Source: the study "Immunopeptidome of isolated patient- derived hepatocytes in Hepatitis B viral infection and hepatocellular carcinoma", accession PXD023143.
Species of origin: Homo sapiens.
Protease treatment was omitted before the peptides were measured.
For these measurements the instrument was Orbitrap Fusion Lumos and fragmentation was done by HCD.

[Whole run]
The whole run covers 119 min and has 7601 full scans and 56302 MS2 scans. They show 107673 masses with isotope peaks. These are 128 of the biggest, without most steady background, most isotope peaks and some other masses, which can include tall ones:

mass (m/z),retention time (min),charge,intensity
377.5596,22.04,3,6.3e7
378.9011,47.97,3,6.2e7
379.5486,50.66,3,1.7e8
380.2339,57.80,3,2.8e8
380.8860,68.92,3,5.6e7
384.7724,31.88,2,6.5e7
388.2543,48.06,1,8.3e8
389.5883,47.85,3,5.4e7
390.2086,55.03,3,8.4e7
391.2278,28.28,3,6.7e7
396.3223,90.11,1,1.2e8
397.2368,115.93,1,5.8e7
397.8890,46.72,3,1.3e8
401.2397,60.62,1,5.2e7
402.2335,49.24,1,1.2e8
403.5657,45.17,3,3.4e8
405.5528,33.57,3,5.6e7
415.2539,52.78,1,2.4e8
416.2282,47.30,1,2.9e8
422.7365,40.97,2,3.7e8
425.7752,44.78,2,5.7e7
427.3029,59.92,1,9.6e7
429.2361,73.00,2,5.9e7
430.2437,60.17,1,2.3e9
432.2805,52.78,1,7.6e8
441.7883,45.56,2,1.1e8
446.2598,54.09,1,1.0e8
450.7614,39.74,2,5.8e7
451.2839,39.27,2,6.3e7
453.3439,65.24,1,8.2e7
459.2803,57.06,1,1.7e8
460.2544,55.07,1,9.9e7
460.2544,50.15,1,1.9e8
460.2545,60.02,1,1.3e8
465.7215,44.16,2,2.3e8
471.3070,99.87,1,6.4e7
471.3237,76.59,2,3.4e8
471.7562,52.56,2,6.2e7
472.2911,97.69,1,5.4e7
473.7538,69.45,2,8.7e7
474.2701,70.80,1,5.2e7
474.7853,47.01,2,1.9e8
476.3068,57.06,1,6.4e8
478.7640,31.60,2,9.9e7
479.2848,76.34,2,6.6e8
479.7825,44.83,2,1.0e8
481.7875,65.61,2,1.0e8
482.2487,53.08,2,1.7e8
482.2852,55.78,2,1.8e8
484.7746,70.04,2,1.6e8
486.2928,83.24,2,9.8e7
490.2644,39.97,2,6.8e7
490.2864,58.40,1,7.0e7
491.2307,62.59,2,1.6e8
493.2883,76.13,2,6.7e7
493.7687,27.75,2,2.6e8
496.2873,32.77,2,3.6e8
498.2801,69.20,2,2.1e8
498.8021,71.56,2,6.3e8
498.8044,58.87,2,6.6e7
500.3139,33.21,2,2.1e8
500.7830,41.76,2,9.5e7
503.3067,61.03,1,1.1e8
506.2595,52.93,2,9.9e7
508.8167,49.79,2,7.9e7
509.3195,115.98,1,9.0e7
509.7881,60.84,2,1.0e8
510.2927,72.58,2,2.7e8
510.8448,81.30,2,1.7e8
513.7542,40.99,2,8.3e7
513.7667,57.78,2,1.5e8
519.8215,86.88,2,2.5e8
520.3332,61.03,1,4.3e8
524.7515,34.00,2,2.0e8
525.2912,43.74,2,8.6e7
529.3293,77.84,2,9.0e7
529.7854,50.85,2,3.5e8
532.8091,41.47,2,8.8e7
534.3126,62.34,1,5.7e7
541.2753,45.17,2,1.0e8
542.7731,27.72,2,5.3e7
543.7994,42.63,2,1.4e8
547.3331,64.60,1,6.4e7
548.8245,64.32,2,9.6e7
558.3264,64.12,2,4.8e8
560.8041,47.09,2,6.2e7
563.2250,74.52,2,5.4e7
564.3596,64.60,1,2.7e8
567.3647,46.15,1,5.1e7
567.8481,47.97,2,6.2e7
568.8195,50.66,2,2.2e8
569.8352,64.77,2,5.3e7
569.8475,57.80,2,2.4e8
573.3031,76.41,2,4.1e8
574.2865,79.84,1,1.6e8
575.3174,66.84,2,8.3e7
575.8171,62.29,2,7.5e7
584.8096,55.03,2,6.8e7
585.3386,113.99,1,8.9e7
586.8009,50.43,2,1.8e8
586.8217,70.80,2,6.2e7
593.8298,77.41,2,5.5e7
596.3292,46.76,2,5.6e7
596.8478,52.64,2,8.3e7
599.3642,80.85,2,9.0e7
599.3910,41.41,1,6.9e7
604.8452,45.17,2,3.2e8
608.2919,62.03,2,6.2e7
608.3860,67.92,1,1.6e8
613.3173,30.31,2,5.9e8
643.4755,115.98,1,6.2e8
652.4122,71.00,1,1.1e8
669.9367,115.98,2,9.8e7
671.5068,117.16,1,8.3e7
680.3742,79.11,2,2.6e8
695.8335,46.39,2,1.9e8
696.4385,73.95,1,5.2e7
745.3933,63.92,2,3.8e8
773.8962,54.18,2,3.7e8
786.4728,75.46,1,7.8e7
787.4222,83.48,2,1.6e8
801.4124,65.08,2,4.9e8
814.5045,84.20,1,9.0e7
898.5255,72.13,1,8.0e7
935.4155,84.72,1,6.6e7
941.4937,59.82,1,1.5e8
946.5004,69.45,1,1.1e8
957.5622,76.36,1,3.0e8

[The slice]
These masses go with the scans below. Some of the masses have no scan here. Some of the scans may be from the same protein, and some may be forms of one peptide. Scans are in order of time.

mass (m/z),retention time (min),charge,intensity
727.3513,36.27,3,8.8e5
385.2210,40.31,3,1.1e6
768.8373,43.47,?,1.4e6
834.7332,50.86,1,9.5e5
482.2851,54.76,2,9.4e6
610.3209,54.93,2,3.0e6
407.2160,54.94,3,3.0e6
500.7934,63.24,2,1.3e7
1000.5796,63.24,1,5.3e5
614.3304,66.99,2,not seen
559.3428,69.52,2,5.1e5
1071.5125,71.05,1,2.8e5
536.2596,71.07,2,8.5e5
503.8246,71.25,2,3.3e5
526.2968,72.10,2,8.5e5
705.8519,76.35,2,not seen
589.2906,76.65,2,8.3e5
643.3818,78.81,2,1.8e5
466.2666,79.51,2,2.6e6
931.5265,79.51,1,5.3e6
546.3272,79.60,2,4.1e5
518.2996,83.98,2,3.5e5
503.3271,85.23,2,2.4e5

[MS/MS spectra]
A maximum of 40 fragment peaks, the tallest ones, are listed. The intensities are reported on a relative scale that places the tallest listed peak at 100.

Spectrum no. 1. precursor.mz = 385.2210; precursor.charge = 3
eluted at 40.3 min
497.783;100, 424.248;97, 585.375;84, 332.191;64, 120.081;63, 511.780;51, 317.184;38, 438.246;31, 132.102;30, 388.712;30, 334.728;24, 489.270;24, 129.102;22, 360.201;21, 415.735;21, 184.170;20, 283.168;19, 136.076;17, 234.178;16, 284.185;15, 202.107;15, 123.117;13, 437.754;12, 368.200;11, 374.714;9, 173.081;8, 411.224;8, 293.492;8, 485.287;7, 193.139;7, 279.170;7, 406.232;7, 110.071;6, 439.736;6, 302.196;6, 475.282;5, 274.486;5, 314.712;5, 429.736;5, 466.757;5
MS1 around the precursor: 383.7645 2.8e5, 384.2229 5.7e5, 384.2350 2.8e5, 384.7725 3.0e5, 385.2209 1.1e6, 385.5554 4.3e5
Ions assigned:
132.102	y_1 +L
279.170	y_2 +F
360.201	b_5++
388.712	b_6++ +G
438.246	b_7++ +V
511.780	b_8++ +F
429.736	b_7-NH3++
120.081	Imm-F
136.076	Imm-Y
Best hit: YRRKDGVFL (0.99)
Source protein: Large ribosomal subunit protein uL14 (RPL23, P62829)

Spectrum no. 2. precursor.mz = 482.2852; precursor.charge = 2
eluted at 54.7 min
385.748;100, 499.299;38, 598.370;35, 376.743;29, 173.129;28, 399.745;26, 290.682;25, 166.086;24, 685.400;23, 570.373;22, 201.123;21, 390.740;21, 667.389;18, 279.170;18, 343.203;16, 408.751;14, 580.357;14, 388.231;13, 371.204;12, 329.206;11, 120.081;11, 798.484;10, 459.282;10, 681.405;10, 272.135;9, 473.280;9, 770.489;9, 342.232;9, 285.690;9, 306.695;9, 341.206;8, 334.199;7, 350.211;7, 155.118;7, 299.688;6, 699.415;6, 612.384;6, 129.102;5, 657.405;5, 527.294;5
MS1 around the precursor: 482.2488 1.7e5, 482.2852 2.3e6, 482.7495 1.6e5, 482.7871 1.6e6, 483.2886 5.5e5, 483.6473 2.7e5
Ions assigned:
166.086	y_1 +F
279.170	y_2 +L
272.135	b_2 +RD
371.204	b_3 +V
499.299	b_4 +K
598.370	b_5 +V
299.688	b_5++
685.400	b_6 +S
343.203	b_6++
798.484	b_7 +L
399.745	b_7++
580.357	b_5-H2O
290.682	b_5-H2O++
667.389	b_6-H2O
334.199	b_6-H2O++
390.740	b_7-H2O++
570.373	a_5
657.405	a_6
770.489	a_7
473.280	prec-H2O++
173.129	int(SL-CO)
201.123	int(SL)
120.081	Imm-F
Best hit: RDVKVSLF (0.98)
Source protein: Transmembrane protein 14A (TMEM14A, Q9Y6G1)

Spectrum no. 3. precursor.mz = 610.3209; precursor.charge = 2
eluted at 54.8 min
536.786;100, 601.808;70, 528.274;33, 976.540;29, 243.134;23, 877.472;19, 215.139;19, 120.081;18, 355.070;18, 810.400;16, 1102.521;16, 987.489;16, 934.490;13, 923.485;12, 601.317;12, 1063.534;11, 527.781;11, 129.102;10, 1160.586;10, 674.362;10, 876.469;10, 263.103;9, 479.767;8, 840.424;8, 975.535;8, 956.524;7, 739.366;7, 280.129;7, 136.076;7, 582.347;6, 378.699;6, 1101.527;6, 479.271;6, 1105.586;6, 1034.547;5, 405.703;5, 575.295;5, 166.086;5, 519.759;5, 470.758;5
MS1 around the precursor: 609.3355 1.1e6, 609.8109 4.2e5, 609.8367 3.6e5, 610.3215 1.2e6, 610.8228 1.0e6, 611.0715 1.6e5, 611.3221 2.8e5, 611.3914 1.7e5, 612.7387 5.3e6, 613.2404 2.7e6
Ions assigned:
166.086	y_1 +F
280.129	y_2 +N
934.490	y_7
1063.534	y_8 +E
378.699	b_5++
470.758	b_7++ +AL
527.781	b_8++ +N
263.103	y_2-NH3
739.366	b_5-NH3
810.400	b_6-NH3
405.703	b_6-NH3++
923.485	b_7-NH3
601.317	prec-H2O++
601.808	prec-NH3++
120.081	Imm-F
Best hit: REWQRALNF (0.99)
Source protein: Protein DOP1B (DOP1B, Q9Y3R5)

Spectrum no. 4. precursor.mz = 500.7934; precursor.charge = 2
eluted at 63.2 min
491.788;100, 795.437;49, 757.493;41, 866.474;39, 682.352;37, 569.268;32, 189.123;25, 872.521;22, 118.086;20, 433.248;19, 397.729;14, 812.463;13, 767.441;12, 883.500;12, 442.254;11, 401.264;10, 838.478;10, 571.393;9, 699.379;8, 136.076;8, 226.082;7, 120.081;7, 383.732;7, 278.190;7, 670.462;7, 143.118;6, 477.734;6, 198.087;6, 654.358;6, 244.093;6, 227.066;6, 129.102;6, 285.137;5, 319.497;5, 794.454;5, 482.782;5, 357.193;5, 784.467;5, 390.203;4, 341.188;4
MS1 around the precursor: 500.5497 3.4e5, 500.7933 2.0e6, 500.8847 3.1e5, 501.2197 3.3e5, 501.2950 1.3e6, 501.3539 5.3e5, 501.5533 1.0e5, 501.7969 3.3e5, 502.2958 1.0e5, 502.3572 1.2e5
Ions assigned:
118.086	y_1 +V
189.123	y_2 +A
571.393	y_5 +RLL
670.462	y_6 +V
757.493	y_7 +S
872.521	y_8 +D
244.093	b_2 +QD
699.379	b_6
812.463	b_7 +L
883.500	b_8 +A
442.254	b_8++
226.082	b_2-H2O
227.066	b_2-NH3
569.268	b_5-NH3
285.137	b_5-NH3++
682.352	b_6-NH3
341.188	b_6-H2O++
794.454	b_7-H2O
795.437	b_7-NH3
397.729	b_7-H2O++
866.474	b_8-NH3
433.248	b_8-H2O++
784.467	a_7
491.788	prec-H2O++
Best hit: QDSVRLLAV (0.99)
Source protein: Serine/threonine-protein phosphatase 2A 65 kDa regulatory subunit A alpha isoform (PPP2R1A, P30153) (or a close relative)

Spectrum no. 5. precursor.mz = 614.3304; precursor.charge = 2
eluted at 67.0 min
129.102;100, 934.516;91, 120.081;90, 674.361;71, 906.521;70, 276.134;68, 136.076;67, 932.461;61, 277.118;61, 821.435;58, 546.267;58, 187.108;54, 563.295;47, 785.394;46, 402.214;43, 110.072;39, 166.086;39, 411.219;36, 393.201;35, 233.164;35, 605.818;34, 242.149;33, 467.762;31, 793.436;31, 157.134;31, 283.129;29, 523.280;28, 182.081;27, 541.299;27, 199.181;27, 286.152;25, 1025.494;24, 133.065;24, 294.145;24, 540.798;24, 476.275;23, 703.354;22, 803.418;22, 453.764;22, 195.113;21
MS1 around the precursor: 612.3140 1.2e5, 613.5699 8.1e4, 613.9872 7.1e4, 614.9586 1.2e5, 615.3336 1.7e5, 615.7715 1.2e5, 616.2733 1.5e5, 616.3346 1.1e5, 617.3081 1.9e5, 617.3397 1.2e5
Ions assigned:
166.086	y_1 +F
294.145	y_2 +Q
286.152	b_2 +RE
546.267	b_4 +PY
674.361	b_5 +K
821.435	b_6 +F
411.219	b_6++
934.516	b_7 +L
467.762	b_7++
276.134	y_2-H2O
277.118	y_2-NH3
803.418	b_6-H2O
402.214	b_6-H2O++
523.280	b_8-NH3++
793.436	a_6
906.521	a_7
605.818	prec-NH3++
242.149	int(LQ)
120.081	Imm-F
136.076	Imm-Y
Best hit: REPYKFLQF (0.99)
Source protein: Cartilage-associated protein (CRTAP, O75718)

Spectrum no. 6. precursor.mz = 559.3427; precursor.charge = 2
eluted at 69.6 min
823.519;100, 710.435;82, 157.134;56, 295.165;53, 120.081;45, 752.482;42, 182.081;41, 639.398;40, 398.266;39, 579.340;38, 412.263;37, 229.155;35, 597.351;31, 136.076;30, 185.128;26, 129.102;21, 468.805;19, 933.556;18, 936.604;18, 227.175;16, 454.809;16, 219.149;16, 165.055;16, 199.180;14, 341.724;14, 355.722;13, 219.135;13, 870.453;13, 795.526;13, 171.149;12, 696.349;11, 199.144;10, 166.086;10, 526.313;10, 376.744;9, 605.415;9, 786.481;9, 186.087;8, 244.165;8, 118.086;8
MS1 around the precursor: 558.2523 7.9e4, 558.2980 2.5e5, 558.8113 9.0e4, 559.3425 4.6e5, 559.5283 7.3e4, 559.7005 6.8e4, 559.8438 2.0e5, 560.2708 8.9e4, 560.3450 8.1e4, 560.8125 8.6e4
Ions assigned:
182.081	y_1 +Y
295.165	y_2 +L
786.481	y_6
933.556	y_7 +F
185.128	b_2 +AL
597.351	b_5 +FKH
710.435	b_6 +I
355.722	b_6++
823.519	b_7 +L
412.263	b_7++
936.604	b_8 +L
468.805	b_8++
579.340	b_5-H2O
157.134	a_2
795.526	a_7
199.180	int(IL-CO)
227.175	int(IL)
526.313	int(LFKH)
120.081	Imm-F
136.076	Imm-Y
Best hit: ALFKHILLY (0.99)
Source protein: Protein DOP1B (DOP1B, Q9Y3R5)

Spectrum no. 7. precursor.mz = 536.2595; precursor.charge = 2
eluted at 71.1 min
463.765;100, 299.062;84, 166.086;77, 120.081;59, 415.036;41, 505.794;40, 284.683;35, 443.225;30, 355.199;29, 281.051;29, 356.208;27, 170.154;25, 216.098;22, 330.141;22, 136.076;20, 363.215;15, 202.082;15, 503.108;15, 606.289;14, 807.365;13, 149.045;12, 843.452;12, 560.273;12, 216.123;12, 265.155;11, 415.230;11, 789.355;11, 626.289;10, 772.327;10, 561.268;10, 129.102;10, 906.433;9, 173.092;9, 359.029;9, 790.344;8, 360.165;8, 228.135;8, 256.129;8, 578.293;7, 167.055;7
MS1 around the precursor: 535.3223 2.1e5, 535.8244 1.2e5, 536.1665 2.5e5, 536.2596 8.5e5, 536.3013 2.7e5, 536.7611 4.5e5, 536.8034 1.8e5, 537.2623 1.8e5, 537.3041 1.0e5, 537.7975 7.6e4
Ions assigned:
166.086	y_1 +F
265.155	y_2 +V
216.098	b_2 +SQ
330.141	b_3 +N
443.225	b_4 +L
606.289	b_5 +Y
807.365	b_7 +SN
906.433	b_8 +V
789.355	b_7-H2O
790.344	b_7-NH3
415.230	a_4
578.293	a_5
120.081	Imm-F
136.076	Imm-Y
Best hit: SQNLYSNVF (0.99)
Source protein: C3a anaphylatoxin chemotactic receptor (C3AR1, Q16581)

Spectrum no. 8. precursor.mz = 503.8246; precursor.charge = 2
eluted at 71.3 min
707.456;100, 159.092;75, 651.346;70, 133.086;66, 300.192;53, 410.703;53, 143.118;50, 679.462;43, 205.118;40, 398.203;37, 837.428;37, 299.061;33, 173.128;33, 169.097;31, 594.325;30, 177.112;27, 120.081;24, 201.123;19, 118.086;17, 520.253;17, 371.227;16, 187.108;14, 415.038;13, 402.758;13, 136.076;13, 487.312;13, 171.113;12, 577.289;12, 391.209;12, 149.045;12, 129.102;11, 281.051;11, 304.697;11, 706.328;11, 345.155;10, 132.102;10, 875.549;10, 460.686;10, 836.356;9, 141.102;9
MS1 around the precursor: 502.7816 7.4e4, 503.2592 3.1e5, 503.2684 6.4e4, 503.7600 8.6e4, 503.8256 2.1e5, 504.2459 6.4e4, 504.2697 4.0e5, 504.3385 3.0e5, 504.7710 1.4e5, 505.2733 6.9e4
Ions assigned:
132.102	y_1 +L
300.192	y_3 +PA
304.697	b_5++
707.456	b_6 +V
402.758	b_7++ +P
875.549	b_8 +A
679.462	a_6
Best hit: LQRLPVPAL (0.95)
Source protein: Protein DOP1B (DOP1B, Q9Y3R5)
Likely co-fragmented peptide: GLWGPVHEL (2+, m/z 504.27): b_2 171.113, y_3 398.203, y_5 594.325, y_6 651.346, y_7 837.428

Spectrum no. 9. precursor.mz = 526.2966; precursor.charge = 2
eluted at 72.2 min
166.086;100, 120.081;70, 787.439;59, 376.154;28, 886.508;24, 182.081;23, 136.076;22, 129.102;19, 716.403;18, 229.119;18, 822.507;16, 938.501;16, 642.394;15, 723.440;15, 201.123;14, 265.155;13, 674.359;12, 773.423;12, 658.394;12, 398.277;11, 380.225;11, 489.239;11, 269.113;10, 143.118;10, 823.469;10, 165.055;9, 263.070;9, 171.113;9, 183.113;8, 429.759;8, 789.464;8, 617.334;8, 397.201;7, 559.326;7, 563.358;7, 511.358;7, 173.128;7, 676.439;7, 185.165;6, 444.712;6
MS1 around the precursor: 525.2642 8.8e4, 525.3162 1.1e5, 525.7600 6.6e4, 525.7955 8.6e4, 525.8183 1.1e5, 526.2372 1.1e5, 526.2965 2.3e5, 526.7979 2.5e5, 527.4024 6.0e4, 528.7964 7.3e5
Ions assigned:
166.086	y_1 +F
265.155	y_2 +V
563.358	y_5 +KVA
676.439	y_6 +L
823.469	y_7 +M[Oxidation]
938.501	y_8 +D
229.119	b_2 +LD
376.154	b_3 +M[Oxidation]
489.239	b_4 +L
617.334	b_5 +K
716.403	b_6 +V
787.439	b_7 +A
886.508	b_8 +V
723.440	b_7-CH4SO
822.507	b_8-CH4SO
201.123	a_2
143.118	int(VA-CO)
171.113	int(VA)
263.070	int(DM[Oxidation])
398.277	int(KVAV)
120.081	Imm-F
Best hit: LDM[Oxidation]LKVAVF (0.99)
Source protein: Piezo-type mechanosensitive ion channel component 1 (PIEZO1, Q92508)

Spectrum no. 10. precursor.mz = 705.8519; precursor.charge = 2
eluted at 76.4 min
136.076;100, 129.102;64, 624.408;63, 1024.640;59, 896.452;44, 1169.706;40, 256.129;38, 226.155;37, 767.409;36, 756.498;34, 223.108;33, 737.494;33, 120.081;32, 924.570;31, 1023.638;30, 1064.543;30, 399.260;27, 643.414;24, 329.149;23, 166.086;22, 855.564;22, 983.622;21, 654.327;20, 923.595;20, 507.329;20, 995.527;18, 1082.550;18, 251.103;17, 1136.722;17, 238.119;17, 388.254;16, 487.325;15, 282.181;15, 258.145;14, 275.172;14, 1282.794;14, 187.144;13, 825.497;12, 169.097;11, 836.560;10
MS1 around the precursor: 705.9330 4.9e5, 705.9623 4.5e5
Ions assigned:
166.086	y_1 +F
329.149	y_2 +Y
654.327	b_5
767.409	b_6 +L
896.452	b_7 +E
995.527	b_8 +V
1082.550	b_9 +S
1064.543	b_9-H2O
120.081	Imm-F
136.076	Imm-Y
Best hit: KQYYALEVSYF (0.99)
Source protein: COP9 signalosome complex subunit 5 (COPS5, Q92905)

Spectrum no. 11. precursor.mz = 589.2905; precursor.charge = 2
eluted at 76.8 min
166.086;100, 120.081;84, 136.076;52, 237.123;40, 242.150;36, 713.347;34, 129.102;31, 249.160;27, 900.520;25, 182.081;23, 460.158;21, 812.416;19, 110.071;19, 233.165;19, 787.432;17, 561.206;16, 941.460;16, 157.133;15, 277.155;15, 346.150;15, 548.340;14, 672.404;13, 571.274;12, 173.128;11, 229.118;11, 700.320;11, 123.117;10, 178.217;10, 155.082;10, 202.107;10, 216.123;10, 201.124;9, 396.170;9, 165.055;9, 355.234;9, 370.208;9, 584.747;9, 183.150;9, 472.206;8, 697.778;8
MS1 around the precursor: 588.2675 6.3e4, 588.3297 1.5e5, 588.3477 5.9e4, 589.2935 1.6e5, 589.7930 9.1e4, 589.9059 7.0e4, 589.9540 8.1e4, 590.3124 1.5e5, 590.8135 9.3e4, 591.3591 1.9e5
Ions assigned:
166.086	y_1 +F
237.123	y_2 +A
242.150	b_2 +LQ
355.234	b_3 +I
713.347	b_7
812.416	b_8 +V
941.460	b_9 +E
201.124	int(VE-CO)
229.118	int(VE)
370.208	int(QIGA)
120.081	Imm-F
Best hit: LQIGADDVEAF (0.99)
Source protein: Eukaryotic translation initiation factor 3 subunit M (EIF3M, Q7L2H7)

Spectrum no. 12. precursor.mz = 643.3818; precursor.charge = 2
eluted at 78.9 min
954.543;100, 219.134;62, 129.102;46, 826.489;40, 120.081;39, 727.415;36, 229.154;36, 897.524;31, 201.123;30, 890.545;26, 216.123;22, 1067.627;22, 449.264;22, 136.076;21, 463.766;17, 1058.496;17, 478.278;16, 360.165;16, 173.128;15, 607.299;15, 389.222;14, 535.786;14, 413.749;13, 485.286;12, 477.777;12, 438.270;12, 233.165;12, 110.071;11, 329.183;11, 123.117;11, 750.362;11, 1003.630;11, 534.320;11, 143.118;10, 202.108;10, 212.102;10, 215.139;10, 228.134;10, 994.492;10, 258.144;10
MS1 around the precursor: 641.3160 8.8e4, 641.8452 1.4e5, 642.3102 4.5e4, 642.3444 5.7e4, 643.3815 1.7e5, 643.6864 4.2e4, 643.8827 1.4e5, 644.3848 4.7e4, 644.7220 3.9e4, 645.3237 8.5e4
Ions assigned:
219.134	y_2 +SL
389.222	b_3 +KIM[Oxidation]
727.415	b_7
826.489	b_8 +V
413.749	b_8++
897.524	b_9 +A
449.264	b_9++
954.543	b_10 +G
477.777	b_10++
1067.627	b_11 +L
534.320	b_11++
201.123	y_2-H2O
890.545	b_10-CH4SO
1003.630	b_11-CH4SO
228.134	int(VAG)
258.144	int(GLS)
329.183	int(AGLS)
438.270	int(PAGLV)
Best hit: KIM[Oxidation]PAGLVAGLSL (0.99)
Source protein: Transmembrane protein 14A (TMEM14A, Q9Y6G1)

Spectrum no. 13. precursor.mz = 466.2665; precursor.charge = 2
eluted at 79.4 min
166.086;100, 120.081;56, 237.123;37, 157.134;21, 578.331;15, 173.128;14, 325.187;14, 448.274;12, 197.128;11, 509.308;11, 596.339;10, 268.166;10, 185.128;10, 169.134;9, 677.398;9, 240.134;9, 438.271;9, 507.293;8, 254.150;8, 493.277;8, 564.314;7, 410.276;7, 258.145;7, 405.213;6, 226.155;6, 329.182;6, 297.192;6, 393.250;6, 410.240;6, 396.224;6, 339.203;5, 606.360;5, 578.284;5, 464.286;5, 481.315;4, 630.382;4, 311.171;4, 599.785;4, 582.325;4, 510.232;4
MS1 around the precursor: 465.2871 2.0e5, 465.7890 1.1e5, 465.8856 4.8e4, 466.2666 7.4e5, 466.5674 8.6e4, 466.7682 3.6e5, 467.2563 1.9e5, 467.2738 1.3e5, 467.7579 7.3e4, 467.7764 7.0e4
Ions assigned:
166.086	y_1 +F
237.123	y_2 +A
185.128	b_2 +AL
339.203	b_4 +GP
438.271	b_5 +V
509.308	b_6 +A
596.339	b_7 +S
405.213	y_4-H2O
578.331	b_7-H2O
677.398	b_8-H2O
157.134	a_2
410.276	a_5
481.315	a_6
169.134	int(PV-CO)
197.128	int(PV)
240.134	int(VAS-H2O)
254.150	int(GPV)
258.145	int(VAS)
268.166	int(LGP)
325.187	int(GPVA)
329.182	int(ASVA)
120.081	Imm-F
Best hit: ALGPVASVAF (0.99)
Source protein: Lysosomal acid lipase/cholesteryl ester hydrolase (LIPA, P38571)

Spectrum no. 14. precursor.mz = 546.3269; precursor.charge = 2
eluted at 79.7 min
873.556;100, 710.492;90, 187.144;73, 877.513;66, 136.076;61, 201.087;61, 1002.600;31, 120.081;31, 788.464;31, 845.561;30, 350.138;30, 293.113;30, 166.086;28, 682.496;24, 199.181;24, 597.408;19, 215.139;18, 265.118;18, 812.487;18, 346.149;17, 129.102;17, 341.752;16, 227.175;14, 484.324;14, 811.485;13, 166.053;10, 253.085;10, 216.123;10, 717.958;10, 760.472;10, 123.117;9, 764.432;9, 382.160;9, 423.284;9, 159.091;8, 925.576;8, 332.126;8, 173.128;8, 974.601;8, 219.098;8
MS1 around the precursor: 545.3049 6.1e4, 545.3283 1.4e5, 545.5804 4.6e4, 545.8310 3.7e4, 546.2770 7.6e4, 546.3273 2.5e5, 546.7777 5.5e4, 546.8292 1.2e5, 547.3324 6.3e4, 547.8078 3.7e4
Ions assigned:
219.098	y_2 +EA
382.160	y_3 +Y
764.432	y_6 +RLL
877.513	y_7 +L
215.139	b_2 +TL
484.324	b_4 +LR
597.408	b_5 +L
710.492	b_6 +L
873.556	b_7 +Y
1002.600	b_8 +E
201.087	y_2-H2O
187.144	a_2
682.496	a_6
845.561	a_7
974.601	a_8
199.181	int(LL-CO)
227.175	int(LL)
265.118	int(YE-CO)
293.113	int(YE)
136.076	Imm-Y
Best hit: TLLRLLYEA (0.99)
Source protein: Eukaryotic translation initiation factor 3 subunit M (EIF3M, Q7L2H7)

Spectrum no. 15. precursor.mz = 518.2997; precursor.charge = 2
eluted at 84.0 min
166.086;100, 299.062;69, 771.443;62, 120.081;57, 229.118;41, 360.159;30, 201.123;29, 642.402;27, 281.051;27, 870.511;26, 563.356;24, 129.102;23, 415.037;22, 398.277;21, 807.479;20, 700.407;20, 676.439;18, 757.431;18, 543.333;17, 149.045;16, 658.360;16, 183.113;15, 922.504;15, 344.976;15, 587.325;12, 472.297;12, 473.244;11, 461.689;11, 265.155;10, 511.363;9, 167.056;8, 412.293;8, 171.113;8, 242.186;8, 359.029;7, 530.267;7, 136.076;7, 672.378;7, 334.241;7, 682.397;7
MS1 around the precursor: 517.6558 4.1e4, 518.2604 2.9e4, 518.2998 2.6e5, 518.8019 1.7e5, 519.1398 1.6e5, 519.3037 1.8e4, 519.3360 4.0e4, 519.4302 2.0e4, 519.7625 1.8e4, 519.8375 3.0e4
Compared with scan 9, the neutral mass is about 15.99 Da lighter. The peaks in common include scan 9's b_2, y_1, y_2, y_5 and y_6. Moved by the same mass: that scan's b_3 to 360.159, b_4 to 473.244, b_6 to 700.407, b_7 to 771.443, b_8 to 870.511.
Ions assigned:
166.086	y_1 +F
265.155	y_2 +V
563.356	y_5 +KVA
676.439	y_6 +L
807.479	y_7 +M
922.504	y_8 +D
229.118	b_2 +LD
360.159	b_3 +M
473.244	b_4 +L
700.407	b_6 +KV
771.443	b_7 +A
870.511	b_8 +V
682.397	b_6-H2O
201.123	a_2
171.113	int(VA)
242.186	int(LK)
398.277	int(KVAV)
412.293	int(LKVA)
472.297	int(MLKV)
120.081	Imm-F
Best hit: LDMLKVAVF (0.99)
Source protein: Piezo-type mechanosensitive ion channel component 1 (PIEZO1, Q92508)

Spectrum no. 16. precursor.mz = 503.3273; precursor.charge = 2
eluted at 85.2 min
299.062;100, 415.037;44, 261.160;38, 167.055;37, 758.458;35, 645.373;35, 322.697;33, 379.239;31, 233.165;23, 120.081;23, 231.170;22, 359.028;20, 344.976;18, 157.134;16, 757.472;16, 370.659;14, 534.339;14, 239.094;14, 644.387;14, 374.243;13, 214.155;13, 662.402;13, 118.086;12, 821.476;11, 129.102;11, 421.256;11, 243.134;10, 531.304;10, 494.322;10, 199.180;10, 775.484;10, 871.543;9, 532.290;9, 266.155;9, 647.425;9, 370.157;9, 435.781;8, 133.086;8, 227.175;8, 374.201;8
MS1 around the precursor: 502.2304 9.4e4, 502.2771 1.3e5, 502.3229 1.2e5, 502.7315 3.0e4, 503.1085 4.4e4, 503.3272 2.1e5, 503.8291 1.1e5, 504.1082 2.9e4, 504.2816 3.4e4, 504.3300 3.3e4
Ions assigned:
118.086	y_1 +V
231.170	y_2 +L
662.402	b_6
775.484	b_7 +L
531.304	b_5-H2O
532.290	b_5-NH3
266.155	b_5-H2O++
644.387	b_6-H2O
645.373	b_6-NH3
322.697	b_6-H2O++
757.472	b_7-H2O
758.458	b_7-NH3
379.239	b_7-H2O++
871.543	b_8-NH3
435.781	b_8-H2O++
214.155	a_2
494.322	prec-H2O++
421.256	int(LLGH)
Best hit: QLLGHLLLV (0.90)
Source protein: Adenosine 5'-monophosphoramidase HINT2 (HINT2, Q9BX68)

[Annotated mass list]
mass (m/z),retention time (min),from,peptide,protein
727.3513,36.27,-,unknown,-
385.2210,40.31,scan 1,YRRKDGVFL,RPL23
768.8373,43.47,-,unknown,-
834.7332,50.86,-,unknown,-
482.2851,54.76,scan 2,RDVKVSLF,TMEM14A
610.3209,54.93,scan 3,REWQRALNF,DOP1B
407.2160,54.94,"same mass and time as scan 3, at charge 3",REWQRALNF,DOP1B
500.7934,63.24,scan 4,QDSVRLLAV,PPP2R1A (or a close relative)
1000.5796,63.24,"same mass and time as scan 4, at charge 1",QDSVRLLAV,PPP2R1A (or a close relative)
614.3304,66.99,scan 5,REPYKFLQF,CRTAP
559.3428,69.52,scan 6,ALFKHILLY,DOP1B
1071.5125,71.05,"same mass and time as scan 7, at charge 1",SQNLYSNVF,C3AR1
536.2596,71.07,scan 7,SQNLYSNVF,C3AR1
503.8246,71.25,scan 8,LQRLPVPAL,DOP1B
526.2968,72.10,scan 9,LDM[Oxidation]LKVAVF,PIEZO1
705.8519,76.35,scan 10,KQYYALEVSYF,COPS5
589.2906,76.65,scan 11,LQIGADDVEAF,EIF3M
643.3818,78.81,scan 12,KIM[Oxidation]PAGLVAGLSL,TMEM14A
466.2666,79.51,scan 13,ALGPVASVAF,LIPA
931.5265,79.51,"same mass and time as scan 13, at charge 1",ALGPVASVAF,LIPA
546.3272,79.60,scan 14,TLLRLLYEA,EIF3M
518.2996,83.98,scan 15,LDMLKVAVF,PIEZO1
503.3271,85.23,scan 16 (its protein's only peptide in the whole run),QLLGHLLLV,HINT2 (rests on one peptide)

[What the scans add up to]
- Scans 2 and 12: 2 peptides of Transmembrane protein 14A (TMEM14A, Q9Y6G1). These scans cover residues 51-58 and 76-88 of its 99 residues.
- Scans 3, 6 and 8: 3 peptides of Protein DOP1B (DOP1B, Q9Y3R5). These scans cover residues 1223-1231, 1470-1478 and 1770-1778 of its 2298 residues.
- Scans 11 and 14: 2 peptides of Eukaryotic translation initiation factor 3 subunit M (EIF3M, Q7L2H7). These scans cover residues 163-171 and 301-311 of its 374 residues.